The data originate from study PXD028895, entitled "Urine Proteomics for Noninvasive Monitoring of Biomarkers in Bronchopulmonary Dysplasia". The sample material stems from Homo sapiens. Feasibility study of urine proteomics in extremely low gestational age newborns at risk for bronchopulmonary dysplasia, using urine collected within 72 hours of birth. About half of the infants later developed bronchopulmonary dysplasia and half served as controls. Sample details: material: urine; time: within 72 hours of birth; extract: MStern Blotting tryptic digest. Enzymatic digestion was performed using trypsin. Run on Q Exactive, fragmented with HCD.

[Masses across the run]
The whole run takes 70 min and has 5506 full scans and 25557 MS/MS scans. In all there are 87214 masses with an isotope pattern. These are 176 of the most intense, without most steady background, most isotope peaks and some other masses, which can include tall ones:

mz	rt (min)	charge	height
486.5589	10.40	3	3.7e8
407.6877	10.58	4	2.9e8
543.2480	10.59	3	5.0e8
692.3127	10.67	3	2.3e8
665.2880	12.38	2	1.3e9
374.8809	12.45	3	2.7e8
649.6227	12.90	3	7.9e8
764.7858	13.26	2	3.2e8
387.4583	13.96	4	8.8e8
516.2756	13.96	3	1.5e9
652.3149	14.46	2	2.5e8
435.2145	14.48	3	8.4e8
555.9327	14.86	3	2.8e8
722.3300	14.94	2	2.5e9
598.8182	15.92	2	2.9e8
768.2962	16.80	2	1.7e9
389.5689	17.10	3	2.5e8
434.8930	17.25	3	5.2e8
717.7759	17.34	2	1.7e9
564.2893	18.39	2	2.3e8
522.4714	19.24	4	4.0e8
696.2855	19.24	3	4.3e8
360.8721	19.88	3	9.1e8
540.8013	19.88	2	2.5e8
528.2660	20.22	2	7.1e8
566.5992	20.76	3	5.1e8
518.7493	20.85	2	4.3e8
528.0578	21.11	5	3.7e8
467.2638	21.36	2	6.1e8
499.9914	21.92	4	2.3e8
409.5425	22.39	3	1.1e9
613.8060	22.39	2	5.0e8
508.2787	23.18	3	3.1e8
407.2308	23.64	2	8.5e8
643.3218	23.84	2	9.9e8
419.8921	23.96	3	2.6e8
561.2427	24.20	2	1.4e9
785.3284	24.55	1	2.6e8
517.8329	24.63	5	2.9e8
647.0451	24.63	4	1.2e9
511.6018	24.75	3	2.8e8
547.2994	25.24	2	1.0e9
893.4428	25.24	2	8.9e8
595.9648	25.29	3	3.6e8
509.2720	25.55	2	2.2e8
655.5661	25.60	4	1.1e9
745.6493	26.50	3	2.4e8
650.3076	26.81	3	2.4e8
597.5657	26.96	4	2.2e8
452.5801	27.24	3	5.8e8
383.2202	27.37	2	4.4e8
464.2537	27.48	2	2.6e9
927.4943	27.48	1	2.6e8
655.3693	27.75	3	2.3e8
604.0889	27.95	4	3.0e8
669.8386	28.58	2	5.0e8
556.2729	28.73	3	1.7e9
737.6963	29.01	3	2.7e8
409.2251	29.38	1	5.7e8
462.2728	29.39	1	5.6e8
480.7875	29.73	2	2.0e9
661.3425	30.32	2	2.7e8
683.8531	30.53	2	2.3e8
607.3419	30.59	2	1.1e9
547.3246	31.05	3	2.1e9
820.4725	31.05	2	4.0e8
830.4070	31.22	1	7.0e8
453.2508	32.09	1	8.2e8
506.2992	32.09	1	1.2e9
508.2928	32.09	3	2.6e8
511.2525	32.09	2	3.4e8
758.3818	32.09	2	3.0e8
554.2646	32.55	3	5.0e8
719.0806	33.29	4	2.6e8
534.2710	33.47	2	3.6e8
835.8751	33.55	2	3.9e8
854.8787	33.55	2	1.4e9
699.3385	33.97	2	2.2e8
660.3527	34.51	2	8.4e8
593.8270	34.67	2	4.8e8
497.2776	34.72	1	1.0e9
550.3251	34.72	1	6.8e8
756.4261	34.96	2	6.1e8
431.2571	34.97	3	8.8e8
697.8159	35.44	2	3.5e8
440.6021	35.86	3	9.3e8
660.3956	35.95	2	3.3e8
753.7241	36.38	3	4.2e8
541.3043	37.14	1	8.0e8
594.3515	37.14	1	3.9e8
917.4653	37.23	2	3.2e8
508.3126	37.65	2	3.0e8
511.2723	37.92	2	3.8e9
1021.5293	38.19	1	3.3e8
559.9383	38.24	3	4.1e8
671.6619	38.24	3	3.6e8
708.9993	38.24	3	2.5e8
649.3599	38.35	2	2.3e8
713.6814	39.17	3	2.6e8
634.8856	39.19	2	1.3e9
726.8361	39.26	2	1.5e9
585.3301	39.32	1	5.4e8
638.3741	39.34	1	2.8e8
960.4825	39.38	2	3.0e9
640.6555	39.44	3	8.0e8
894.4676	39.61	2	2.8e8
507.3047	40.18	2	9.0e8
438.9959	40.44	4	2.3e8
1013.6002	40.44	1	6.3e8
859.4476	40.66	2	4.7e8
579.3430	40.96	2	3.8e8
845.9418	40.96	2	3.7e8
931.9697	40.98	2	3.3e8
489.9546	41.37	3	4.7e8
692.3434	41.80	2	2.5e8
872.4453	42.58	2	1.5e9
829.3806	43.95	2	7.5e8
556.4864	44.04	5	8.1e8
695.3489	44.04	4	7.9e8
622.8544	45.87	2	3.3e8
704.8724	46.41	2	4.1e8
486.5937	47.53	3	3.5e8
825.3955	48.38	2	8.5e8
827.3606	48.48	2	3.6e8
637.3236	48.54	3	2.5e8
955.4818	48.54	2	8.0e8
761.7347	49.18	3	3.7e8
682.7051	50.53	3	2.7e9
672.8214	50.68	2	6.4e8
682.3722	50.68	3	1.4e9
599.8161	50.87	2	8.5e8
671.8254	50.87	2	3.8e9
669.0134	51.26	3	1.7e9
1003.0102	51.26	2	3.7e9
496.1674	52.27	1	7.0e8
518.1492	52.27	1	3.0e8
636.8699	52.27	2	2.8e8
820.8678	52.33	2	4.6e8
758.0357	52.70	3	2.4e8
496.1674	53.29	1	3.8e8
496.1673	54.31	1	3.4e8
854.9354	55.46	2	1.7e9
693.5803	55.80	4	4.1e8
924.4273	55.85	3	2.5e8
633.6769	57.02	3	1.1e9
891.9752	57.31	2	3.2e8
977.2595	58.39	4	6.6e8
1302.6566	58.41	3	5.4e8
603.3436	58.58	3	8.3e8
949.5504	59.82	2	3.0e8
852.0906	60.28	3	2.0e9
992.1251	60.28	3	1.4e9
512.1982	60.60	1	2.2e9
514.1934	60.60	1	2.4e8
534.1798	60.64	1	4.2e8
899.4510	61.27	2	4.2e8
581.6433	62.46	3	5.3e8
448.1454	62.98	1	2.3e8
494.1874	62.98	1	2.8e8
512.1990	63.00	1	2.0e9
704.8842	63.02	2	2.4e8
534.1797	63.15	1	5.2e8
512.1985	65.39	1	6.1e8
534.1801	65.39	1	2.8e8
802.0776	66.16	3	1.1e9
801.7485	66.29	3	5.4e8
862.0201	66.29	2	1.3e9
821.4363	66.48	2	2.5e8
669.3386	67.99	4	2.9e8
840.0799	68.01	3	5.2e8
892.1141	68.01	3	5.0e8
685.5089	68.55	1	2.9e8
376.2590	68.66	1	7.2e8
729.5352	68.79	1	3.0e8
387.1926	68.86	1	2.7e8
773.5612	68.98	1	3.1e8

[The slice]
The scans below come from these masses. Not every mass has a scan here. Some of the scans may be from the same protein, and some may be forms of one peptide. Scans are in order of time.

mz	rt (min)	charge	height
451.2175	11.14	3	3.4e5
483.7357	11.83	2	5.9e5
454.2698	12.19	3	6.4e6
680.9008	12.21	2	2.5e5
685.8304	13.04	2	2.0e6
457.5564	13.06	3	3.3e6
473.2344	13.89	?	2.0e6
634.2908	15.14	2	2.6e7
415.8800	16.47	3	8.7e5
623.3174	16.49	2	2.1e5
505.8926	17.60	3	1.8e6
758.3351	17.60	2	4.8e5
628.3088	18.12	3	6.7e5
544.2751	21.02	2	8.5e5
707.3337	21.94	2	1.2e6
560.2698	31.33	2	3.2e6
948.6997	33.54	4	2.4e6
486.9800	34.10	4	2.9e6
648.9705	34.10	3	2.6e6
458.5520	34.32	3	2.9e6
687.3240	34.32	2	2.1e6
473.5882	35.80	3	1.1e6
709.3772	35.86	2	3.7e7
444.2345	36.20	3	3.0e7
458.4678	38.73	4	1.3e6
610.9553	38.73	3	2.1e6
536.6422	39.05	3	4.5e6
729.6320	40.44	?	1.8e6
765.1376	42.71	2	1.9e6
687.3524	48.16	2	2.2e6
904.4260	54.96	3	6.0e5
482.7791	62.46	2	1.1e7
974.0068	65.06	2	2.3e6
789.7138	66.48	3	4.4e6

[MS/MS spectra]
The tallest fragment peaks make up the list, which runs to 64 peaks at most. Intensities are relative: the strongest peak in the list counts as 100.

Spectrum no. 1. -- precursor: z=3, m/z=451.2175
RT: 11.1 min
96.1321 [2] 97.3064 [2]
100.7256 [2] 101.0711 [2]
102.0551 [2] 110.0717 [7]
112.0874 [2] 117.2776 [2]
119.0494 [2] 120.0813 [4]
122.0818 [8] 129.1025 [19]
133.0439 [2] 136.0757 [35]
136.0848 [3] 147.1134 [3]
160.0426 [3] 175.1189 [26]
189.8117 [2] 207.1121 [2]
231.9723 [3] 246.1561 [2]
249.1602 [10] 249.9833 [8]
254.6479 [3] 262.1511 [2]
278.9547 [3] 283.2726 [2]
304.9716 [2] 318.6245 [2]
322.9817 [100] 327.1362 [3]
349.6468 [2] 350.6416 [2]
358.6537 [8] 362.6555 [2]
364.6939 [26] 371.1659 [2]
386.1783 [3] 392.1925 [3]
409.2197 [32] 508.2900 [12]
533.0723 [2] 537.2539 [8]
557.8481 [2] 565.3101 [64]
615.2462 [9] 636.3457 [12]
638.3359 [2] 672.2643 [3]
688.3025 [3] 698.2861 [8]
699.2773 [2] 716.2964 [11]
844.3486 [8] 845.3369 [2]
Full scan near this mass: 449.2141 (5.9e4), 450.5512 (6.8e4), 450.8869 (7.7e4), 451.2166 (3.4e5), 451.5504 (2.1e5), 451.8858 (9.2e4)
Matched peaks: imm R-17 at 112.09, imm Y at 136.08, y1 at 175.12, y2 at 246.16, y4(2+) at 254.65, b6-18(2+) at 349.65, b6(2+) at 358.65, b3 at 386.18, y3-17 at 392.19, y3 at 409.22, y4 at 508.29, y5 at 565.31, b5 at 615.25, y6 at 636.35, a6 at 688.30, b6-18 at 698.29, b6 at 716.30, b8 at 844.35
Suggested sequence: DNRDNTAGVYAR - 0.99
Protein: Cadherin-11 (CDH11, P55287)

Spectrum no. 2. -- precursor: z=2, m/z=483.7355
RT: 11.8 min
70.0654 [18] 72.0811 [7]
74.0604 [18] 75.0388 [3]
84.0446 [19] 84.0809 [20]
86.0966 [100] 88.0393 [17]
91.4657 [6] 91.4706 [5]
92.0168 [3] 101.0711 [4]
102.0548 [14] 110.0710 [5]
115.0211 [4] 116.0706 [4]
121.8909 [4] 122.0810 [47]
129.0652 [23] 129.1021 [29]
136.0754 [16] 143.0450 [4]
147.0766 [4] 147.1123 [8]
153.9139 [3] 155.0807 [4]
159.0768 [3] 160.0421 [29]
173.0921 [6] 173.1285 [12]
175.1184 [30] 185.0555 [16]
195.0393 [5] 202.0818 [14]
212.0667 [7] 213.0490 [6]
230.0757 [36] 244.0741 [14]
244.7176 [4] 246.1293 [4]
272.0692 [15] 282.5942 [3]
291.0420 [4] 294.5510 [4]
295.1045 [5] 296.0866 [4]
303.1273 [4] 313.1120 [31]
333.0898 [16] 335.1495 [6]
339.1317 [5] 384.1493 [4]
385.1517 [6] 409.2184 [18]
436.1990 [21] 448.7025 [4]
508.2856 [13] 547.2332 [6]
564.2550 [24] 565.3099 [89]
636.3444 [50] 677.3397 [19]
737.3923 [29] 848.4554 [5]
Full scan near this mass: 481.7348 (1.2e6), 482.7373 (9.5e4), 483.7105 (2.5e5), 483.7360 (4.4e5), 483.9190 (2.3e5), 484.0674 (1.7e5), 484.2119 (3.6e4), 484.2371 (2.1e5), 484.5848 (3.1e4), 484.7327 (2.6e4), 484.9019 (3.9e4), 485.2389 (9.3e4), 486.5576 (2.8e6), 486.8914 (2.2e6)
Relative to scan 1, the neutral mass is about 385.17 Da lighter. Recurring here: that scan's y1, y3, y4, y5 and y6. Shifted by that mass: scan 1's b5 to 230.08 (b2 here).
Matched peaks: imm V at 72.08, imm T at 74.06, a1 at 88.04, imm Y at 136.08, y1 at 175.12, a2 at 202.08, b2-18 at 212.07, b2-17 at 213.05, b2 at 230.08, a3 at 303.13, b3-18 at 313.11, b4-18 at 384.15, y3 at 409.22, y4 at 508.29, y5 at 565.31, y6 at 636.34, y7 at 737.39
Suggested sequence: DNTAGVYAR - 0.99
Protein: Cadherin-11 (CDH11, P55287)

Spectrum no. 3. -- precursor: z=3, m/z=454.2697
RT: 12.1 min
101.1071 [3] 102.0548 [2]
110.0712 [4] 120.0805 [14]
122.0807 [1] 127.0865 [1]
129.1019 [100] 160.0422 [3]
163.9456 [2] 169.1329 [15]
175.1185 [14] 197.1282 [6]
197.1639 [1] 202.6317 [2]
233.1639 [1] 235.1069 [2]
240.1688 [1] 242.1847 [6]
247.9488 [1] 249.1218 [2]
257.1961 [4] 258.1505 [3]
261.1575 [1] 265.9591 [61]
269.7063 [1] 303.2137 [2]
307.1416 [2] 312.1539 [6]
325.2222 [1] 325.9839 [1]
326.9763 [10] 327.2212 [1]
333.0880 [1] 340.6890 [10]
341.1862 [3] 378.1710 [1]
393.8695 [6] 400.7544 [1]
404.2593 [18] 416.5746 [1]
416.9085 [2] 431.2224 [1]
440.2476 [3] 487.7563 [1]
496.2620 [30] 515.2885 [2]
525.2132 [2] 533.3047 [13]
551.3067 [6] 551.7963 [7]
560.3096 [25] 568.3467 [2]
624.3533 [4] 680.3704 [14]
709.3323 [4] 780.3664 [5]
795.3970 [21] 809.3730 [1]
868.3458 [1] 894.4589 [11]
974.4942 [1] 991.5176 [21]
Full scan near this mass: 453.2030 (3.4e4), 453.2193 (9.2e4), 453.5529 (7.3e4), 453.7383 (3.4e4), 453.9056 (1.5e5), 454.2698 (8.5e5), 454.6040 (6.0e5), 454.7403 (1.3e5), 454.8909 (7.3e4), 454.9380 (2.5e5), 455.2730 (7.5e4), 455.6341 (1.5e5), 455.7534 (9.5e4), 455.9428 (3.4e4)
Matched peaks: imm K at 101.11, imm E at 102.05, imm F at 120.08, internal PV-28 at 169.13, y1 at 175.12, internal PV at 197.13, y3(2+) at 202.63, b2 at 242.18, internal KK at 257.20, y4-18(2+) at 258.15, y2 at 303.21, internal PVD at 312.15, internal KPV at 325.22, y5(2+) at 340.69, y3 at 404.26, y10(3+) at 416.57, y10(3+) 13C at 416.91, internal KPVD at 440.25, y8(2+) at 496.26, y4-18 at 515.29, y4 at 533.30, y9-18(2+) at 551.31, y9-17(2+) at 551.80, y9(2+) at 560.31, y10(2+) at 624.35, y5 at 680.37, y6 at 795.40, y7 at 894.46, y8-17 at 974.49, y8 at 991.52
Suggested sequence: LKKPVDFETKR - 0.99
Protein: Cadherin-11 (CDH11, P55287)

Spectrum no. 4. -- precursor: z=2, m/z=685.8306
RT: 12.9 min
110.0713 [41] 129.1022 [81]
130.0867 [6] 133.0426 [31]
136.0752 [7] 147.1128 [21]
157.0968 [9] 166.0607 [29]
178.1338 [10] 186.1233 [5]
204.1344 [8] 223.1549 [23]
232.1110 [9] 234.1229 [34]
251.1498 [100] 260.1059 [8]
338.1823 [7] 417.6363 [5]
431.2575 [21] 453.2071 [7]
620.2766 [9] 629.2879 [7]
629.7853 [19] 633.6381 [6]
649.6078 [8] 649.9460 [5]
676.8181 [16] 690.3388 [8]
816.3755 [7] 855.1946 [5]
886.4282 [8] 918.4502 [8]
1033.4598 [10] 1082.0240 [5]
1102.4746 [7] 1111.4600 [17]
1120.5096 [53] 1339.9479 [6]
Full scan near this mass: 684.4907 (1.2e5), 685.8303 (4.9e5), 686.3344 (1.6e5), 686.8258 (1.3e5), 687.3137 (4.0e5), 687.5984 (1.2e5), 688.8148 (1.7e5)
Matched peaks: imm H at 110.07, y1-18 at 129.10, y1-17 at 130.09, y1 at 147.11, a2 at 223.15, b2 at 251.15, b3 at 338.18, y4 at 431.26, b4 at 453.21, y12-18(2+) at 620.28, y12(2+) at 629.29, precursor-18(2+) at 676.82, y7 at 690.34, y9 at 918.45, b11 at 1111.46, y11 at 1120.51
Suggested sequence: LHSDIDSGDGNIK - 0.99
Protein: Cadherin-11 (CDH11, P55287)

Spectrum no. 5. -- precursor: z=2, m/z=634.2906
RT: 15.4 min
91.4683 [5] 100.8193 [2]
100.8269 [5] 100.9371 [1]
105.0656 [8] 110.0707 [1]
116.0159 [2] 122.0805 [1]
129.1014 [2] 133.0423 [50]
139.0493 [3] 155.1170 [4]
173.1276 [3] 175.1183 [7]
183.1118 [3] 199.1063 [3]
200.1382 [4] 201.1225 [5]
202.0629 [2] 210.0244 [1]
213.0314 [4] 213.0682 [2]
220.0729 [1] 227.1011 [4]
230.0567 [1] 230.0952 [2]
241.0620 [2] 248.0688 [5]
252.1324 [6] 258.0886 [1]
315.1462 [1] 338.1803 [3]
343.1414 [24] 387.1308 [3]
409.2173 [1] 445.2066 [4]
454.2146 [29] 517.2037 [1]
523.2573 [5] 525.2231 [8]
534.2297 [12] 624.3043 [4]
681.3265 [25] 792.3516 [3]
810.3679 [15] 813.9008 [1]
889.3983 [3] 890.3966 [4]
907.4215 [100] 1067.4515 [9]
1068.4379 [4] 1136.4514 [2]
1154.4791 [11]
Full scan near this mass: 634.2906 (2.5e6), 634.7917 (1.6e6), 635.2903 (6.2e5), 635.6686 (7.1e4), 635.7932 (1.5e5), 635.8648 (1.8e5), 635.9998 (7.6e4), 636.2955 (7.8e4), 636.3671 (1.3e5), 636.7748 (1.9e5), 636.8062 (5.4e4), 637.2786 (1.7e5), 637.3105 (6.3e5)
Matched peaks: imm C(cam) at 133.04, a2 at 173.13, y1 at 175.12, b2-18 at 183.11, internal PE-28 at 199.11, b2 at 201.12, internal SC(+57.02)-28 at 220.07, internal PE at 227.10, internal SC(+57.02)-18 at 230.06, internal C(+57.02)P-28 at 230.10, internal SC(+57.02) at 248.07, internal C(+57.02)P at 258.09, y2 at 338.18, b3-18 at 343.14, internal C(+57.02)PE at 387.13, y3 at 409.22, y8-18(2+) at 445.21, y8(2+) at 454.21, y4 at 523.26, y9-18(2+) at 525.22, y9(2+) at 534.23, y5 at 624.30, y6 at 681.33, y7-18 at 792.35, y7 at 810.37, y8-17 at 890.40, y8 at 907.42, y9 at 1067.45, y10 at 1154.48
Suggested sequence: ISC(+57.02)PEGTNAYR - 0.99
Protein: Lithostathine-1-alpha (REG1A, P05451) (or a close relative)

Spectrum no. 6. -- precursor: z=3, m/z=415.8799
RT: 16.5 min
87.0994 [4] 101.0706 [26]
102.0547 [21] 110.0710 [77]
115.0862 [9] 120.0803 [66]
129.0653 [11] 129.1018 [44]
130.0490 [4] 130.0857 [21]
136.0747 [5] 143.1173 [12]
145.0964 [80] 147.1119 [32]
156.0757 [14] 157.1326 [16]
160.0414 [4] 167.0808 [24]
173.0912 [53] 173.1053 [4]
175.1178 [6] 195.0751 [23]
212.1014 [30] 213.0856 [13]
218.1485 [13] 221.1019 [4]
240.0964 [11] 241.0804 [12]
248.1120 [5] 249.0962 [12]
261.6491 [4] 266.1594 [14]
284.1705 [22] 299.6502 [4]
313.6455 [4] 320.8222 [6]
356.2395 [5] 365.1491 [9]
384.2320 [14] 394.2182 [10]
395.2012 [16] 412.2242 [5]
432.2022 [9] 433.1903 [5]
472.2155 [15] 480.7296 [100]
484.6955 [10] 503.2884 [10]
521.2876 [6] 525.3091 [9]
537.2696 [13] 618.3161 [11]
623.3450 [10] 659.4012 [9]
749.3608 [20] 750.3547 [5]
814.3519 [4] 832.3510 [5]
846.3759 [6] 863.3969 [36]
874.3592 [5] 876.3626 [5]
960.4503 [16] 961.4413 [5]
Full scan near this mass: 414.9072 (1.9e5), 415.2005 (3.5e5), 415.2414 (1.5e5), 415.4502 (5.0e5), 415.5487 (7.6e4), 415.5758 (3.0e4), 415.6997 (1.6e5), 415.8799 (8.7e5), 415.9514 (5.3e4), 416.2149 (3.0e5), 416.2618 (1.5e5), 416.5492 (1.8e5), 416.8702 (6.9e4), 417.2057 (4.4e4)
Matched peaks: imm E at 102.05, y1-18 at 129.10, y1-17 at 130.09, a2 at 145.10, y1 at 147.11, b2 at 173.09, internal PN at 212.10, y2 at 218.15, y8(3+) at 320.82, y7(2+) at 432.20, y8-17(2+) at 472.22, y8(2+) at 480.73, y4 at 503.29, y9(2+) at 537.27, y5 at 618.32, y6 at 749.36, y7-17 at 846.38, y7 at 863.40, y8 at 960.45
Suggested sequence: TALPNMDREAK - 0.99
Protein: Cadherin-11 (CDH11, P55287) (or a close relative)

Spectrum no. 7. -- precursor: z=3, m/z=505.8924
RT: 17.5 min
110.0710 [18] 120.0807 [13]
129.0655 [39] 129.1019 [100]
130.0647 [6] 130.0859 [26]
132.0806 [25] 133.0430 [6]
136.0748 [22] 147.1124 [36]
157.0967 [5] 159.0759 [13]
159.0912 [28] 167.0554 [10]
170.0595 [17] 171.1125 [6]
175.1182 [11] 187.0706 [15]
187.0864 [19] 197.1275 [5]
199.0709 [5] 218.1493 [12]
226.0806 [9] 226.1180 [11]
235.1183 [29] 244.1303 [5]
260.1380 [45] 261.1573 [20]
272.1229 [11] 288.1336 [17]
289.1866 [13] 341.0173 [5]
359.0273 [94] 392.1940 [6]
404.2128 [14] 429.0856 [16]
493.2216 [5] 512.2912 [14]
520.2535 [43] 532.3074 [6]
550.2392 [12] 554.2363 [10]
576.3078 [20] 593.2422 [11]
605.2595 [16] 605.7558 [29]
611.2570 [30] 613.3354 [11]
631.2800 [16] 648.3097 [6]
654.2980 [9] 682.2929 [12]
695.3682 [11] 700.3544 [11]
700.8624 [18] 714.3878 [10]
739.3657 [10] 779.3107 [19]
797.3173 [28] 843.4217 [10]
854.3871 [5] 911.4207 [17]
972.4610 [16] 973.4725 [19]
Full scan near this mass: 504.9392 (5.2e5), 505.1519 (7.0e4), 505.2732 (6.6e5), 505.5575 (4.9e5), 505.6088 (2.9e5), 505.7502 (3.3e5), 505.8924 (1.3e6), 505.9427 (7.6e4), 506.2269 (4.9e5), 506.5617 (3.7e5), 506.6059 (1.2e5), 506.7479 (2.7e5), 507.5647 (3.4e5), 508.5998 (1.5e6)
Matched peaks: imm H at 110.07, imm F at 120.08, y1-18 at 129.10, y1-17 at 130.09, y1 at 147.11, b2 at 235.12, y2-17 at 244.13, y2 at 261.16, y3 at 392.19, y5 at 520.25, b5 at 554.24, b6-18 at 593.24, b6 at 611.26, y6-17 at 631.28, y6 at 648.31, a7 at 654.30, b7 at 682.29, b8-18 at 779.31, b8 at 797.32
Suggested sequence: HPGDFGADAQGAMNK - 0.99
Protein: Myoglobin (MB, P02144)
Apparently also in the isolation window: TWQDC(+57.02)EYKDAAK/3 at m/z 505.56, with y2 at 218.15, b2 at 288.13, y3 at 289.19, y4 at 404.21, y5 at 532.31, y6 at 695.37

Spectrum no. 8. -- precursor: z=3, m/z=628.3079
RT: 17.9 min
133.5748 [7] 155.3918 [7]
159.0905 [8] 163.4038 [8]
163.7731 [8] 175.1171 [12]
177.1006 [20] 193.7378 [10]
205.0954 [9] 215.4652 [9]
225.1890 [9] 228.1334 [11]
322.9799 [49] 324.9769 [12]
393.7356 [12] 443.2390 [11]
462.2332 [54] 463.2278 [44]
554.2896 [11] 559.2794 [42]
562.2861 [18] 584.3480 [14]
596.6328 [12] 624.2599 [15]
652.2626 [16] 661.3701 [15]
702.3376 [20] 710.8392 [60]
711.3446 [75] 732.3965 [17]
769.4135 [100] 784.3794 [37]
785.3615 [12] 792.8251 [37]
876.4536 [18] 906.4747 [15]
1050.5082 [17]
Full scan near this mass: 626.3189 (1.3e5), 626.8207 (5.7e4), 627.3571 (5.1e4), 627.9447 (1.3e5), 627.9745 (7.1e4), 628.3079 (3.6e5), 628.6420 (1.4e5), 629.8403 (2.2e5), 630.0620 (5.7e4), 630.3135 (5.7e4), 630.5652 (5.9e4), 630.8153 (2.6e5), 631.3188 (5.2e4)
Matched peaks: y1 at 175.12, b4 at 462.23, internal DHPL at 463.23, b5 at 559.28, internal PSSQDH at 652.26, b13-17(2+) at 702.34, b13(2+) at 710.84, b13(2+) 13C at 711.34, y7 at 769.41, y14(2+) at 784.38, y8 at 906.47
Suggested sequence: GEKFPSSQDHPLPSAER at M+1 - 0.90
Protein: Corticotropin-releasing factor-binding protein (CRHBP, P24387)

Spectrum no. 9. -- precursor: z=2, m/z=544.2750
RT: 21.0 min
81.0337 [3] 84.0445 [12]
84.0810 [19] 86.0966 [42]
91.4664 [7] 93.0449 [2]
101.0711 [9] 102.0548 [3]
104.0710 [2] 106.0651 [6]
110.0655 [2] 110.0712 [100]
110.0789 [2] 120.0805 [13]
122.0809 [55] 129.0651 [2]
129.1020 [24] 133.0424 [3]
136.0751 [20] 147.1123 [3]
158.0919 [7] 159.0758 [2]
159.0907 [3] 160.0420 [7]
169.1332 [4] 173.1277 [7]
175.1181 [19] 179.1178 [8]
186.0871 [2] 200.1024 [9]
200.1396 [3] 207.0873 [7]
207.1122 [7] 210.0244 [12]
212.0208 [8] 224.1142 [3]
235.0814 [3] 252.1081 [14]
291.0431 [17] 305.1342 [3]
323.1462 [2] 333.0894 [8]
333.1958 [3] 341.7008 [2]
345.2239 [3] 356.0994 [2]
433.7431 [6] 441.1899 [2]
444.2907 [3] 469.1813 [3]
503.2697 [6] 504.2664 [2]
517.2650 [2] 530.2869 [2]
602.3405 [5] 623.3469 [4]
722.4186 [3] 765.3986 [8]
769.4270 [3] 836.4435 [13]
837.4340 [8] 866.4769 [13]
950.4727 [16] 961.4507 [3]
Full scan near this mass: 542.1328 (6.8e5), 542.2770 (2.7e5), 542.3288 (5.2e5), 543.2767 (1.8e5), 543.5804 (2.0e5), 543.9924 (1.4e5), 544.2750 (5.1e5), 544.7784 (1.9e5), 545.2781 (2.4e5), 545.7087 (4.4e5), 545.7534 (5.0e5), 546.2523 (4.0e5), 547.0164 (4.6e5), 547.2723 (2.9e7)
Matched peaks: imm H at 110.07, imm Y at 136.08, y1-17 at 158.09, imm W at 159.09, y1 at 175.12, a2 at 224.11, b2-17 at 235.08, b2 at 252.11, b3-18 at 305.13, b3 at 323.15, b4-17 at 469.18, y4 at 503.27, y5 at 602.34, y6 at 765.40, y7 at 836.44, y8 at 950.47
Suggested sequence: HNAYVAAWR - 0.99
Protein: Protein FAM171A1 (FAM171A1, Q5VUB5)

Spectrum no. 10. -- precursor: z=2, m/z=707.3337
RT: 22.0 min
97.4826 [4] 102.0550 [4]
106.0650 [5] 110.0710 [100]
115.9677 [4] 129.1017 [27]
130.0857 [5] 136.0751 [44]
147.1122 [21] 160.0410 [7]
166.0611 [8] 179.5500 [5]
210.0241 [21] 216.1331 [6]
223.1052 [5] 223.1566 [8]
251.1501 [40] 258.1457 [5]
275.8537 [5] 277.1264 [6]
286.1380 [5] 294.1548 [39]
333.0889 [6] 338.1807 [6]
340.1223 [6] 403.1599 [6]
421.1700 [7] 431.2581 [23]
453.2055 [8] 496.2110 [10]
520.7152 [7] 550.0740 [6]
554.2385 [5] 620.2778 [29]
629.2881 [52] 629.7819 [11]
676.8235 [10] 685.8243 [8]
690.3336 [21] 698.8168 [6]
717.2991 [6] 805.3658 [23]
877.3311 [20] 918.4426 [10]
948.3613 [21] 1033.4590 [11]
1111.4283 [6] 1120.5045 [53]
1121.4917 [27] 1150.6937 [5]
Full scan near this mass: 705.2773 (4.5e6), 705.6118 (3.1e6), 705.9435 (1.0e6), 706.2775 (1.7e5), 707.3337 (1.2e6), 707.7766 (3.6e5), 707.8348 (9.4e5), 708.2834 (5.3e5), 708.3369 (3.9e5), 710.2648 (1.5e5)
Against scan 4, this peptide measures about 43.01 Da heavier. Shared peaks include scan 4's y1, y4, y7, y9, y11 and y12(2+). Shifted by that mass: scan 4's b2 to 294.15, b4 to 496.21.
Matched peaks: imm H at 110.07, a1 at 129.10, y1-17 at 130.09, y1 at 147.11, b2 at 294.15, internal HSD at 340.12, y4 at 431.26, internal HSDI at 453.21, b4 at 496.21, b10(2+) at 520.72, y12-18(2+) at 620.28, y12(2+) at 629.29, y7 at 690.33, precursor-17(2+) at 698.82, y8 at 805.37, y9 at 918.44, y10 at 1033.46, y11 at 1120.50
Suggested sequence: (+43.01)-LHSDIDSGDGNIK - 0.75
Protein: Cadherin-11 (CDH11, P55287), if the peptide is right

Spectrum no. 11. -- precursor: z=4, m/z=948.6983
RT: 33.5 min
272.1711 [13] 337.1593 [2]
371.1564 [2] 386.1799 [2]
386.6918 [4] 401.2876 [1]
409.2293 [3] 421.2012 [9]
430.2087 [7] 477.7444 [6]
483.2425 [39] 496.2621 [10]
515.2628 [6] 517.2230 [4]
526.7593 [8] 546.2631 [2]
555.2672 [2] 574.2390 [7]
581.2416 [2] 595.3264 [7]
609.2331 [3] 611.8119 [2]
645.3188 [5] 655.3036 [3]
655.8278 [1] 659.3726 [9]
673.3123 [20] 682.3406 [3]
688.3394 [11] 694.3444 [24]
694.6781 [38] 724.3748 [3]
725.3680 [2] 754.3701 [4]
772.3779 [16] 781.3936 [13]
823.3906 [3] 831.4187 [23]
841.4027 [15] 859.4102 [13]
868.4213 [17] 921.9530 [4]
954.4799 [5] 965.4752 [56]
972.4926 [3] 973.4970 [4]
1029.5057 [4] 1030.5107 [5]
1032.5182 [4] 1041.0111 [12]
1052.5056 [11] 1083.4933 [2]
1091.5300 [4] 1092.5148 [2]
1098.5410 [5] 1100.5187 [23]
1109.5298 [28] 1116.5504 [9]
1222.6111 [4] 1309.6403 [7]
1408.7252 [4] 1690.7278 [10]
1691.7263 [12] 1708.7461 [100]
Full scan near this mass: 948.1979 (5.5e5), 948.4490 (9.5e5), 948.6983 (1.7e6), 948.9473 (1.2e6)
Matched peaks: -
Suggested sequence: unknown

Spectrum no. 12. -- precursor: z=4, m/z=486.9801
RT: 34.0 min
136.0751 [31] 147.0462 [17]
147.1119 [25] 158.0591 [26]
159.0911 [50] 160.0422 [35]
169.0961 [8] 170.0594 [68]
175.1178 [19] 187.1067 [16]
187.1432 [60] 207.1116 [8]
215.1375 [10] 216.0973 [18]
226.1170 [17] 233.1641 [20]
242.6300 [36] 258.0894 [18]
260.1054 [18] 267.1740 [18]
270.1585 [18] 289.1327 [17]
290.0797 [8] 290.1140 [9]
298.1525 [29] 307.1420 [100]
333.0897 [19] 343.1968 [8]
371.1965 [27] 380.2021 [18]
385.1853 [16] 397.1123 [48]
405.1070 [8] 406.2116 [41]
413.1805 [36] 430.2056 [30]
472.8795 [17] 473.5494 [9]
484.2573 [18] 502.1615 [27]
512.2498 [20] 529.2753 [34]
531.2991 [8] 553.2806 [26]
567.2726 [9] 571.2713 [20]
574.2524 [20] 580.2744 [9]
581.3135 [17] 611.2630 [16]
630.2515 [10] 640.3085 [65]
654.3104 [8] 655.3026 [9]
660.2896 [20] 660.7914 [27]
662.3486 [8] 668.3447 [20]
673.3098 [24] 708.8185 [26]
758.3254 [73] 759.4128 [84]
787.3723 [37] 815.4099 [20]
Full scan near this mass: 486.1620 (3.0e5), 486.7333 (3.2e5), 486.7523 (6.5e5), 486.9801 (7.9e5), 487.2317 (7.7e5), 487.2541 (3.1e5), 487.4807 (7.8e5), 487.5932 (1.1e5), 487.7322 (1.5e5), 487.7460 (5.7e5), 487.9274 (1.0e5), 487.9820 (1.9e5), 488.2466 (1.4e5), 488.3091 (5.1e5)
Matched peaks: y1 at 147.11, imm W at 159.09, y2-18 at 289.13, y2-17 at 290.11, b2-17 at 298.15, y2 at 307.14, internal KDV at 343.20, y6-18(2+) at 385.19, internal C(+57.02)ED at 405.11, y3 at 406.21, b3-17 at 413.18, b3 at 430.21, y11(3+) at 472.88, internal PC(+57.02)ED at 502.16, b4-17 at 512.25, b4 at 529.28, y4 at 553.28, y9-18(2+) at 571.27, y9(2+) at 580.27, internal PC(+57.02)EDK at 630.25, y5 at 640.31, y10(2+) at 660.29, y10(2+) 13C at 660.79, y11(2+) at 708.82, y6 at 787.37
Suggested sequence: WKDVPC(+57.02)EDKFSFVC(+57.02)K - 0.99
Protein: Lithostathine-1-alpha (REG1A, P05451)

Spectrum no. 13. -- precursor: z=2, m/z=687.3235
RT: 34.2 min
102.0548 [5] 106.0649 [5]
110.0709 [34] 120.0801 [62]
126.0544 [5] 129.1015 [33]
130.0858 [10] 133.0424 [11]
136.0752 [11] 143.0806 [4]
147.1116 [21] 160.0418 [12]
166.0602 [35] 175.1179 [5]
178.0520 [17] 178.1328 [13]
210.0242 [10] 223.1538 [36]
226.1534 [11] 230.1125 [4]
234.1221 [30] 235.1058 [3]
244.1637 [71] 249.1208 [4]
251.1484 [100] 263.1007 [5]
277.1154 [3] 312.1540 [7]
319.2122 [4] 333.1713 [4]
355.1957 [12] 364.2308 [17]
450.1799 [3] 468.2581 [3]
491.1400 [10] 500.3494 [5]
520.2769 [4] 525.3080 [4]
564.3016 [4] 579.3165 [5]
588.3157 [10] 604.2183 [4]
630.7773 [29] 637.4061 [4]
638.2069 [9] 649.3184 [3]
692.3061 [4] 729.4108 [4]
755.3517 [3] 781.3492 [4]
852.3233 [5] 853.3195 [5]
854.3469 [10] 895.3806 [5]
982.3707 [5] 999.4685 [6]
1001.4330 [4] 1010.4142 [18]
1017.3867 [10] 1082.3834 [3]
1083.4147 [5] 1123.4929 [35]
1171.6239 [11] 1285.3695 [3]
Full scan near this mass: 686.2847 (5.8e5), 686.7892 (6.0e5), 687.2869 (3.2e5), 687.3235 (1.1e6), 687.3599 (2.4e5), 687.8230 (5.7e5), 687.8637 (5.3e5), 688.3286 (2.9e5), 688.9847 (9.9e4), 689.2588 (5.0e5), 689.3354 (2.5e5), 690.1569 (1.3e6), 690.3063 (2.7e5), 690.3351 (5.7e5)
Matched peaks: imm E at 102.05, imm H at 110.07, imm F at 120.08, y1-18 at 129.10, y1-17 at 130.09, y1 at 147.11, a2 at 223.15, y2-18 at 226.15, y2 at 244.16, internal EF-28 at 249.12, b2 at 251.15, internal EF at 277.12, y3-18 at 355.20, b3 at 364.23, internal DDME at 491.14, y4 at 520.28, y10(2+) at 630.78, y5 at 649.32, y7 at 895.38, b8 at 1001.43, y8 at 1010.41, y9 at 1123.49
Suggested sequence: LHIDDMEFEPK - 0.99
Protein: Vascular cell adhesion protein 1 (VCAM1, P19320)

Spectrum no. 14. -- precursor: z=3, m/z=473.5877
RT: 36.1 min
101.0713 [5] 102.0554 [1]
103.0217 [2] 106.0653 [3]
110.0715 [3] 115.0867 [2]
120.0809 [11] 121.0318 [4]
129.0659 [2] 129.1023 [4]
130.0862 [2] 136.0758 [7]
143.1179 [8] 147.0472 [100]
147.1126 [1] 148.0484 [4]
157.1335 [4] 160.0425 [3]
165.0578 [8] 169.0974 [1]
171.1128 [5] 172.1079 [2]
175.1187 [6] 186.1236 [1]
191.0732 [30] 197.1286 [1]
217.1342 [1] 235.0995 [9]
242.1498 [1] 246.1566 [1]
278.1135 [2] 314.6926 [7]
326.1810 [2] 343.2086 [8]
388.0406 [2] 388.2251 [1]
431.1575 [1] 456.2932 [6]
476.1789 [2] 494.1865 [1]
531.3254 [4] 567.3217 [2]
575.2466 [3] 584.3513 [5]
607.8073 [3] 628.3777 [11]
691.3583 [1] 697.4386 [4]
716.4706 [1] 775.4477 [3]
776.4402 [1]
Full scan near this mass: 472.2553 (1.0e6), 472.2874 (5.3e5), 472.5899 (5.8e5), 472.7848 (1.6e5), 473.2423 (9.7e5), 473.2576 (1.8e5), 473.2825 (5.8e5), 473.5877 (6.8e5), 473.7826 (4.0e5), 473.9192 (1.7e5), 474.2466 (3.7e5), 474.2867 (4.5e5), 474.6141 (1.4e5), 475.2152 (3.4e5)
Matched peaks: imm Q at 101.07, a1 at 102.06, imm Y at 136.08, y3(2+) at 172.11, y1 at 175.12, y2 at 246.16, y3-17 at 326.18, y3 at 343.21, y4 at 456.29, b4-18 at 476.18, b4 at 494.19, y5-17 at 567.32, b5-18 at 575.25, y5 at 584.35, y6 at 697.44
Suggested sequence: ESYNVQLQLPAR at M+1 - 0.99
Protein: Nidogen-2 (NID2, Q14112)

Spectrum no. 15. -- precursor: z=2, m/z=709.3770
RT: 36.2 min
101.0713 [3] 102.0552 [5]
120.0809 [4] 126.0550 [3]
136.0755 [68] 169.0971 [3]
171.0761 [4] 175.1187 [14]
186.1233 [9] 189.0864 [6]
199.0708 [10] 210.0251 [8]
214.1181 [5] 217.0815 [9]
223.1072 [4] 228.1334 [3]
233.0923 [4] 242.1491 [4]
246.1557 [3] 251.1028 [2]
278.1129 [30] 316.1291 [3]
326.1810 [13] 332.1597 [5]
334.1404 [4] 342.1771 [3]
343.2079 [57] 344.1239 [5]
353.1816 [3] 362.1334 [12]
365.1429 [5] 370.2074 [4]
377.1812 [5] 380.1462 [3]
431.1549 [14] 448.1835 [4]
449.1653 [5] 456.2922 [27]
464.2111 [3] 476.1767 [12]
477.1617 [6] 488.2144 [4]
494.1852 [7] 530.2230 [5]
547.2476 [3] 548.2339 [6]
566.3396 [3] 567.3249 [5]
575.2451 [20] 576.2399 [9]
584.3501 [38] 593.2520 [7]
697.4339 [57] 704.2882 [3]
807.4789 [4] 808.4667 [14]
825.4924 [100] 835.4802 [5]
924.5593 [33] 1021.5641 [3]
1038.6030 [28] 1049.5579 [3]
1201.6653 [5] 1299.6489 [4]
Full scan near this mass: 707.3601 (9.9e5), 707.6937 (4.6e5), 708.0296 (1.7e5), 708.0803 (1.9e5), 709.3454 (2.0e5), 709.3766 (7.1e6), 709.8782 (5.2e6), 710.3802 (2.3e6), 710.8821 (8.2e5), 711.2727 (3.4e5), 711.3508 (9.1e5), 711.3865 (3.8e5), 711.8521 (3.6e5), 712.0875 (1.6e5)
Matched peaks: imm Q at 101.07, a1 at 102.06, imm Y at 136.08, internal PA at 169.10, y1 at 175.12, internal NV-28 at 186.12, a2 at 189.09, b2-18 at 199.07, internal NV at 214.12, b2 at 217.08, internal SY-28 at 223.11, internal VQ at 228.13, internal SY-18 at 233.09, internal QL at 242.15, y2 at 246.16, internal SY at 251.10, internal YN at 278.11, y3-17 at 326.18, internal NVQ at 342.18, y3 at 343.21, b3-18 at 362.13, internal SYN at 365.14, internal QLQ at 370.21, internal YNV at 377.18, b3 at 380.15, y4 at 456.29, internal SYNV at 464.21, b4-18 at 476.18, b4-17 at 477.16, b4 at 494.19, y5-17 at 567.32, b5-18 at 575.25, y5 at 584.35, b5 at 593.25, y6 at 697.43, b6-17 at 704.29, y7-17 at 808.47, y7 at 825.49, y8 at 924.56, y9 at 1038.60, y10 at 1201.67
Suggested sequence: ESYNVQLQLPAR - 0.99
Protein: Nidogen-2 (NID2, Q14112)

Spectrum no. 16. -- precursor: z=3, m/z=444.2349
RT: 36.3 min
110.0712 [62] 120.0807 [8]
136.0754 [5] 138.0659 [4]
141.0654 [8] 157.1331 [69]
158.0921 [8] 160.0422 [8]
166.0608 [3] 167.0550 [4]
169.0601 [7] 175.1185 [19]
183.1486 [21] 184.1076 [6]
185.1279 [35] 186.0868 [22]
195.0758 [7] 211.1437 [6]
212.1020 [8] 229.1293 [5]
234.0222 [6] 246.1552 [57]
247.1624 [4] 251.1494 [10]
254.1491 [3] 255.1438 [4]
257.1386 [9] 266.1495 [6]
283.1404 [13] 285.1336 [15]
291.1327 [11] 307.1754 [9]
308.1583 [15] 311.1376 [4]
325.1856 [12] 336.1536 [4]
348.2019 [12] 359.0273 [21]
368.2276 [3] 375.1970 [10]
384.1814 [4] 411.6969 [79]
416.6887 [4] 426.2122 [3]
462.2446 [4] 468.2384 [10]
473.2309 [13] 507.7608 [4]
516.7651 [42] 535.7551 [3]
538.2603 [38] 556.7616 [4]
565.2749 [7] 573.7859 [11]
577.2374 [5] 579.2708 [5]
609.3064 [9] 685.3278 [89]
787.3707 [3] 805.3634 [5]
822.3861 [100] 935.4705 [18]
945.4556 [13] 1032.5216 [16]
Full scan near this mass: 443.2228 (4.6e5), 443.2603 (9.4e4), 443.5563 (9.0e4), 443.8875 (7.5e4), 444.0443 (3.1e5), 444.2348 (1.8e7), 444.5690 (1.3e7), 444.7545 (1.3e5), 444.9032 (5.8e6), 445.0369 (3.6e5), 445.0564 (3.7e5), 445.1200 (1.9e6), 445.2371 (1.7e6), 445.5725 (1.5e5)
Matched peaks: imm H at 110.07, imm F at 120.08, imm Y at 136.08, a2 at 157.13, y1-17 at 158.09, y1 at 175.12, internal PL-28 at 183.15, internal NP-28 at 184.11, b2 at 185.13, internal AN at 186.09, internal PL at 211.14, internal NP at 212.10, y2-17 at 229.13, y2 at 246.16, internal LH at 251.15, internal HF-28 at 257.14, internal ANP at 283.14, internal HF at 285.13, internal FY at 311.14, internal NPL at 325.19, internal PLH at 348.20, y3 at 375.20, y6(2+) at 411.70, internal NPLH at 462.24, y7(2+) at 468.24, y8-18(2+) at 507.76, y8(2+) at 516.77, y4 at 538.26, y9-17(2+) at 565.27, y9(2+) at 573.79, internal HFYE at 577.24, y10(2+) at 609.31, y5 at 685.33, internal PLHFYE at 787.37, y6-17 at 805.36, y6 at 822.39, y7 at 935.47, y8 at 1032.52
Suggested sequence: LANPLHFYEAR - 0.99
Protein: Nidogen-2 (NID2, Q14112)

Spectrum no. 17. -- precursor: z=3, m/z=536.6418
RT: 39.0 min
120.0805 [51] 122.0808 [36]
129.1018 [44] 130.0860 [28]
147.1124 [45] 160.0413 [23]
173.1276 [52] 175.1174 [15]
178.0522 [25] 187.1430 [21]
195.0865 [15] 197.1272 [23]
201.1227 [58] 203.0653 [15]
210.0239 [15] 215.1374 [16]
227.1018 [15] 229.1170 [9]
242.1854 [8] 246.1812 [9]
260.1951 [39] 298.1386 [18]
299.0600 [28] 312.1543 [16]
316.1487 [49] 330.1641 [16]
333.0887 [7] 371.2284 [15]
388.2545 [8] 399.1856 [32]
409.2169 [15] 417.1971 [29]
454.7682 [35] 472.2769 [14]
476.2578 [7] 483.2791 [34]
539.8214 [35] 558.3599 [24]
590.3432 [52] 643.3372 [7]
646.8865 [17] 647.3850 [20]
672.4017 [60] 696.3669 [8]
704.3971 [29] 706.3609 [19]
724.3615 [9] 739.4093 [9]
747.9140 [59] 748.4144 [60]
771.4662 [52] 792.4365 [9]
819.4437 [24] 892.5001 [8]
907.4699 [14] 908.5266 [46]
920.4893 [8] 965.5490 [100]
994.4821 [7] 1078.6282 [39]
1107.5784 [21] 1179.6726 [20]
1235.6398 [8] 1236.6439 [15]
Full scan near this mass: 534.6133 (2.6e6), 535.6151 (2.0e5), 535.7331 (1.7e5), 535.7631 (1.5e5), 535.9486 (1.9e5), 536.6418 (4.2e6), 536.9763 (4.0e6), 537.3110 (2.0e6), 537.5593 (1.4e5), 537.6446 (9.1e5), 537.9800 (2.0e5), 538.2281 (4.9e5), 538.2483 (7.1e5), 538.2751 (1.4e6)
Matched peaks: y1-18 at 129.10, y1-17 at 130.09, y1 at 147.11, a2 at 173.13, internal LT-28 at 187.14, internal GH at 195.09, internal LT-18 at 197.13, b2 at 201.12, internal SD at 203.07, internal LT at 215.14, internal DL at 229.12, y2-18 at 242.19, y2 at 260.20, b3-18 at 298.14, internal DLT-18 at 312.15, b3 at 316.15, internal DLT at 330.16, y3-17 at 371.23, y3 at 388.25, internal TLGH at 409.22, internal SDLT at 417.20, y8(2+) at 454.77, y9(2+) at 483.28, y10(2+) at 539.82, y5 at 558.36, y11(2+) at 590.34, y12(2+) at 646.89, y12(2+) 13C at 647.39, y6 at 672.40, y13(2+) at 704.40, y14-17(2+) at 739.41, y14(2+) at 747.91, y14(2+) 13C at 748.41, y7 at 771.47, y8 at 908.53, y9 at 965.55, y10 at 1078.63, b11 at 1107.58, y11 at 1179.67
Suggested sequence: ISDLTLGHVNGLQLK - 0.99
Protein: Corticotropin-releasing factor-binding protein (CRHBP, P24387)

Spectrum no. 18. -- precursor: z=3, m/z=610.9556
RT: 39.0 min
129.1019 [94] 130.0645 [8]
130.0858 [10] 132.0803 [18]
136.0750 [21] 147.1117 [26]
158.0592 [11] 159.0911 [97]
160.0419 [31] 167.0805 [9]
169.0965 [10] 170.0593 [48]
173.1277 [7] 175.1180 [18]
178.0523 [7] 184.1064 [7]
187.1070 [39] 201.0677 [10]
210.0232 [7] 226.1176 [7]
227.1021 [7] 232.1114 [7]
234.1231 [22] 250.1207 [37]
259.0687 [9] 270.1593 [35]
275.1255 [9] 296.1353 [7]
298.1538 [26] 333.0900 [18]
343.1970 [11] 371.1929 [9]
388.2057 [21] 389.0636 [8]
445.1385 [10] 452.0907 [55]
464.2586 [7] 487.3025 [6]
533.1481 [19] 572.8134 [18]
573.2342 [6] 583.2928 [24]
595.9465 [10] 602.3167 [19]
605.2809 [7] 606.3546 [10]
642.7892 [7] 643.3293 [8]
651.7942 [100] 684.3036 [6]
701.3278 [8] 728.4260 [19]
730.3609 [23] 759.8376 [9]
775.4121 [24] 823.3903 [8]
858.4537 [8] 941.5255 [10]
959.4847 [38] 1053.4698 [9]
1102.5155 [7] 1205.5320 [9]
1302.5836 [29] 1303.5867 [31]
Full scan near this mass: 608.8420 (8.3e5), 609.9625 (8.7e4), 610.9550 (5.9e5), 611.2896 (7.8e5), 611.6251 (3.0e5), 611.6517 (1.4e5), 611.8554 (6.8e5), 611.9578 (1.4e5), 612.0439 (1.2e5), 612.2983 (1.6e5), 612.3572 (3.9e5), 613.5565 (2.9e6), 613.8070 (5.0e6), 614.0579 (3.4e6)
Matched peaks: y1-18 at 129.10, y1-17 at 130.09, y1 at 147.11, imm W at 159.09, y2-18 at 232.11, y2 at 250.12, b2-17 at 298.15, internal KDV at 343.20, internal PCED at 445.14, internal PCEDK at 573.23, y5 at 583.29, precursor-17(3+) at 605.28, y11-18(2+) at 642.79, y11(2+) at 651.79, y12(2+) at 701.33, y6 at 730.36, y7 at 858.45, y9 at 1102.52, y10 at 1205.53, y11 at 1302.58, y11 13C at 1303.59
Suggested sequence: WKDVPCEDKFSFVCK - 0.99
Protein: Lithostathine-1-alpha (REG1A, P05451)

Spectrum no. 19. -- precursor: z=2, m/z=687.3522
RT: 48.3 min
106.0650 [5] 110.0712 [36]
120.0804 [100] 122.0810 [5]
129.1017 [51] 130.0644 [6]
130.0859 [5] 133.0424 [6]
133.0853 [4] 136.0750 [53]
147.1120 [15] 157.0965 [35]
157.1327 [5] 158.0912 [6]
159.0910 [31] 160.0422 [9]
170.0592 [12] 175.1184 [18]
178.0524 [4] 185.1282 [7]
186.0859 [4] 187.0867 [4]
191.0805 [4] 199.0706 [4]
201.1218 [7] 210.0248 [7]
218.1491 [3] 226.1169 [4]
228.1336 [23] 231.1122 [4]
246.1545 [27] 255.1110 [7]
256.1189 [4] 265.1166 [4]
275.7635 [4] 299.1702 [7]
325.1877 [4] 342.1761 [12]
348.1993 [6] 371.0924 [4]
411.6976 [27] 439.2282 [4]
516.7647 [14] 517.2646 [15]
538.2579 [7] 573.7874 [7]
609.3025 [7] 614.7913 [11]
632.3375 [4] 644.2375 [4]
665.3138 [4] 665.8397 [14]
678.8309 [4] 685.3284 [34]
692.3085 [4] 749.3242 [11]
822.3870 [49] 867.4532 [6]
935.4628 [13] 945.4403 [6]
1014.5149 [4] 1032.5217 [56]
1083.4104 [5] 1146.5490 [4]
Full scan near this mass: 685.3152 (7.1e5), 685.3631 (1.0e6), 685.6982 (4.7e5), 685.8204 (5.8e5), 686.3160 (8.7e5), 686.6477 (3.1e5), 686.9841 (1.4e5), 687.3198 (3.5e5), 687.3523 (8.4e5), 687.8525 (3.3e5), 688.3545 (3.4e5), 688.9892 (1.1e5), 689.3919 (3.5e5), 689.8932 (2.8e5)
Against scan 16, the neutral mass is about 43.01 Da heavier. The peaks in common include scan 16's y5, y6, y6(2+), y7, y8, y8(2+), y9(2+) and y10(2+). Shifted by that mass: scan 16's b2 to 228.13.
Matched peaks: imm H at 110.07, imm F at 120.08, a1 at 129.10, imm Y at 136.08, b1 at 157.10, y1-17 at 158.09, y1 at 175.12, internal AN at 186.09, b2 at 228.13, y2 at 246.15, internal NPL at 325.19, b3 at 342.18, internal PLH at 348.20, y6(2+) at 411.70, b4 at 439.23, y8(2+) at 516.76, y8(2+) 13C at 517.26, y4 at 538.26, y9(2+) at 573.79, y10(2+) at 609.30, precursor-17(2+) at 678.83, y5 at 685.33, y6 at 822.39, y7 at 935.46, y8-18 at 1014.51, y8 at 1032.52
Suggested sequence: (+43.01)-LANPLHFYEAR - 0.90
Protein: Nidogen-2 (NID2, Q14112)

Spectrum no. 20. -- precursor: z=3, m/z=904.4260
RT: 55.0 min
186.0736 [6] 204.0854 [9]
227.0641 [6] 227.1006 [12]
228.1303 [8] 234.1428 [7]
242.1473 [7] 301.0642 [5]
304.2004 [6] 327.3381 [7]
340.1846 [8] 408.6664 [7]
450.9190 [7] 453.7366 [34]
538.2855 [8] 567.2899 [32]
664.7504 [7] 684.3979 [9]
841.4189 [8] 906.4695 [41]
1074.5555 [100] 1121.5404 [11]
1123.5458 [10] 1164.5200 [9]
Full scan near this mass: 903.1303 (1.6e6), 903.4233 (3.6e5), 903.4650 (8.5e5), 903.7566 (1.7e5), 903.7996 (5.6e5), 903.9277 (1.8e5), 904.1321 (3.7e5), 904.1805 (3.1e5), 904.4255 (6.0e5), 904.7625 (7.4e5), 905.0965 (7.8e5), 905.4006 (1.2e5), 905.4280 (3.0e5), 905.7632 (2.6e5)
Matched peaks: internal PE at 227.10, y2 at 234.14, b2 at 242.15, internal PEI at 340.18, y7(2+) at 453.74, y4 at 567.29, y7 at 906.47, y9 at 1074.56
Suggested sequence: LQEGGSVTMTC(+57.02)SSEGLPAPEIFWSK - 0.90
Protein: Vascular cell adhesion protein 1 (VCAM1, P19320)

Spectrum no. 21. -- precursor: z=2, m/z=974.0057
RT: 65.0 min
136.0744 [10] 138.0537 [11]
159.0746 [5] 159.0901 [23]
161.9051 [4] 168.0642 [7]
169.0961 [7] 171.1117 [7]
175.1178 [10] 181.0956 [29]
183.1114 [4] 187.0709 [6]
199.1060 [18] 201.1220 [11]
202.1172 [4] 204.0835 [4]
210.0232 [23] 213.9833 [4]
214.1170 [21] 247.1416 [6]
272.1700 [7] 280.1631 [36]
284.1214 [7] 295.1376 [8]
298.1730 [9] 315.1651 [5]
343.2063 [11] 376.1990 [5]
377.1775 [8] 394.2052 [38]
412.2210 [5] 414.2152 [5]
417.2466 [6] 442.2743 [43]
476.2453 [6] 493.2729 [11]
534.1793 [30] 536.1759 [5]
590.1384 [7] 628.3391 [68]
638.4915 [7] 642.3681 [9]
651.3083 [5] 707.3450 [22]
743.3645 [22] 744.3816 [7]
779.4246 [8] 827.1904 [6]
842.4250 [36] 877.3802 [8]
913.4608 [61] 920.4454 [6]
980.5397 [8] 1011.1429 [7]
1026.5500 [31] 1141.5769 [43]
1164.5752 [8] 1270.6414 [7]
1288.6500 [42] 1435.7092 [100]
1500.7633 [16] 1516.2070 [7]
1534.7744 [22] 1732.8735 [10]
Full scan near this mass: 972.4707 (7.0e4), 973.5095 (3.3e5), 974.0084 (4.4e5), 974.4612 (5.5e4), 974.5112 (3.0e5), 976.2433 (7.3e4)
Matched peaks: internal GE-28 at 159.07, internal AV at 171.11, y1 at 175.12, internal PT-18 at 181.10, internal TV-18 at 183.11, internal GE at 187.07, internal PT at 199.11, internal TV at 201.12, b2 at 214.12, internal VF at 247.14, internal PTV-18 at 280.16, internal GEP at 284.12, internal PTV at 298.17, b4-18 at 394.21, b4 at 412.22, y4 at 442.27, b5-18 at 493.27, y6 at 628.34, y7 at 743.36, y8 at 842.43, y9 at 913.46, b8 at 920.45, y10 at 1026.55, y11 at 1141.58, y12-18 at 1270.64, y12 at 1288.65, y13 at 1435.71, y14 at 1534.77, y16 at 1732.87
Suggested sequence: VNPTVFFDIAVDGEPLGR at M+1 - 0.90
Protein: Peptidyl-prolyl cis-trans isomerase A (PPIA, P62937)

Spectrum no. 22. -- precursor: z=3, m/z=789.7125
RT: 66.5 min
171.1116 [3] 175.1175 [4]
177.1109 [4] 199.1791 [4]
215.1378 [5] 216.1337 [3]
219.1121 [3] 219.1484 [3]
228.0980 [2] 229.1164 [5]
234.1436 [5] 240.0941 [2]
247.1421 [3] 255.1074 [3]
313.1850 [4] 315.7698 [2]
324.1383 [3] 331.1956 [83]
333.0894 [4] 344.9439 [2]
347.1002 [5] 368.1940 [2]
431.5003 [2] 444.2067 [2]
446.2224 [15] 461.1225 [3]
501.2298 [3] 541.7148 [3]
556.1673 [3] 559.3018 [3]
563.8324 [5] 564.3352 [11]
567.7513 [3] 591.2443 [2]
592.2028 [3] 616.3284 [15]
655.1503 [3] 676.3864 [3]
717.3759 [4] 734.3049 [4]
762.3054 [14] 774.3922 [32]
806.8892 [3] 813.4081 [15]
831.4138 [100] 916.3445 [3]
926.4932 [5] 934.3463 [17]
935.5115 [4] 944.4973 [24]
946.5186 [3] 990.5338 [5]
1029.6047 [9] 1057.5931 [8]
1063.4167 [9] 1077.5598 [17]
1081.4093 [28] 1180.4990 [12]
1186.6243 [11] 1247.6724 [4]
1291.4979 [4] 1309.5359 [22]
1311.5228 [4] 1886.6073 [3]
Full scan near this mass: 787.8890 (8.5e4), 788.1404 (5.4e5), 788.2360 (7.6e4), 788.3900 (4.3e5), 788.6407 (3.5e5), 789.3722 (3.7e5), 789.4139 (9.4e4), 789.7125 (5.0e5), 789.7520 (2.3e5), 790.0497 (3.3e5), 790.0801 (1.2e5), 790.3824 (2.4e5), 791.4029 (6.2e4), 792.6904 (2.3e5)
Matched peaks: internal GI at 171.11, y2-18 at 216.13, internal FV-28 at 219.15, b3-18 at 228.10, internal VE at 229.12, y2 at 234.14, internal FV at 247.14, y3-18 at 313.19, y3 at 331.20, internal GC(+57.02)E at 347.10, y4 at 446.22, y5 at 559.30, b6 at 592.20, y6 at 616.33, y7 at 717.38, a8 at 734.30, b8 at 762.31, y8 at 774.39, y9-18 at 813.41, y9 at 831.41, b10-18 at 916.34, y10-18 at 926.49, b10 at 934.35, y10 at 944.50, y11 at 1057.59, b11-18 at 1063.42, b11 at 1081.41, b12 at 1180.50, y12 at 1186.62, b13-18 at 1291.50, b13 at 1309.54
Suggested sequence: SSAGC(+57.02)EGIGDFVELLGGTGLDPSK at M+1 - 0.99
Protein: Corticotropin-releasing factor-binding protein (CRHBP, P24387)

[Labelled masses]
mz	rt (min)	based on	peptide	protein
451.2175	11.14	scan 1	DNRDNTAGVYAR	CDH11
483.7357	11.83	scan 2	DNTAGVYAR	CDH11
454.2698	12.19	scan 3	LKKPVDFETKR	CDH11
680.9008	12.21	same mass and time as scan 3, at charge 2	LKKPVDFETKR	CDH11
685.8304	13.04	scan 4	LHSDIDSGDGNIK	CDH11
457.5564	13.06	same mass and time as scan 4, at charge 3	LHSDIDSGDGNIK	CDH11
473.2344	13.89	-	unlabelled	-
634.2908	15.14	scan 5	ISC(+57.02)PEGTNAYR	REG1A (or a close relative)
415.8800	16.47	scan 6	TALPNMDREAK	CDH11 (or a close relative)
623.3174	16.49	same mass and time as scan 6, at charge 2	TALPNMDREAK	CDH11 (or a close relative)
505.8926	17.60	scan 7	HPGDFGADAQGAMNK	MB
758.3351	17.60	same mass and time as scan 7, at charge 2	HPGDFGADAQGAMNK	MB
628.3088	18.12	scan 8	GEKFPSSQDHPLPSAER at M+1	CRHBP
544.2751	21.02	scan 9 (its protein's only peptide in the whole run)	HNAYVAAWR	FAM171A1 (rests on one peptide)
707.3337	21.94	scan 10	(+43.01)-LHSDIDSGDGNIK (uncertain)	CDH11, if the peptide is right
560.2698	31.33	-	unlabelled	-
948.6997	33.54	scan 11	unlabelled	-
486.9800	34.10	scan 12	WKDVPC(+57.02)EDKFSFVC(+57.02)K	REG1A
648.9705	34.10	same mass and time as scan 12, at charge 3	WKDVPC(+57.02)EDKFSFVC(+57.02)K	REG1A
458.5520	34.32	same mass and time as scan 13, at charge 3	LHIDDMEFEPK	VCAM1
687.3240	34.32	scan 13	LHIDDMEFEPK	VCAM1
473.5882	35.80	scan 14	ESYNVQLQLPAR at M+1	NID2
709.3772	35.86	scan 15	ESYNVQLQLPAR	NID2
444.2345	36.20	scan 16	LANPLHFYEAR	NID2
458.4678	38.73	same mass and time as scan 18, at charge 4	WKDVPCEDKFSFVCK	REG1A
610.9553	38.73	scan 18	WKDVPCEDKFSFVCK	REG1A
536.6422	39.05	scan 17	ISDLTLGHVNGLQLK	CRHBP
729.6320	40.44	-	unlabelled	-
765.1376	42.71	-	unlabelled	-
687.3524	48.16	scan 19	(+43.01)-LANPLHFYEAR	NID2
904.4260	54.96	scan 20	LQEGGSVTMTC(+57.02)SSEGLPAPEIFWSK	VCAM1
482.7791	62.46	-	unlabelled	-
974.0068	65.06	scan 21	VNPTVFFDIAVDGEPLGR at M+1	PPIA
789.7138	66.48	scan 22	SSAGC(+57.02)EGIGDFVELLGGTGLDPSK at M+1	CRHBP

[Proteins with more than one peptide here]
- Scans 1, 2, 3, 4 and 6: 5 peptides of Cadherin-11 (CDH11, P55287). These scans cover residues 77-89, 219-229, 331-341 and 545-556 of its 796 residues. 1 of the peptides could also come from a close relative. Scan 10 may belong here too.
- Scans 5, 12 and 18: 2 peptides of Lithostathine-1-alpha (REG1A, P05451). These scans cover residues 34-44 and 149-163 of its 166 residues. 1 of the peptides could also come from a close relative.
- Scans 8, 17 and 22: 3 peptides of Corticotropin-releasing factor-binding protein (CRHBP, P24387). These scans cover residues 120-136, 217-231 and 233-256 of its 322 residues.
- Scans 13 and 20: 2 peptides of Vascular cell adhesion protein 1 (VCAM1, P19320). These scans cover residues 236-260 and 487-497 of its 739 residues.
- Scans 14, 15, 16 and 19: 2 peptides of Nidogen-2 (NID2, Q14112). These scans cover residues 61-71 and 213-224 of its 1375 residues.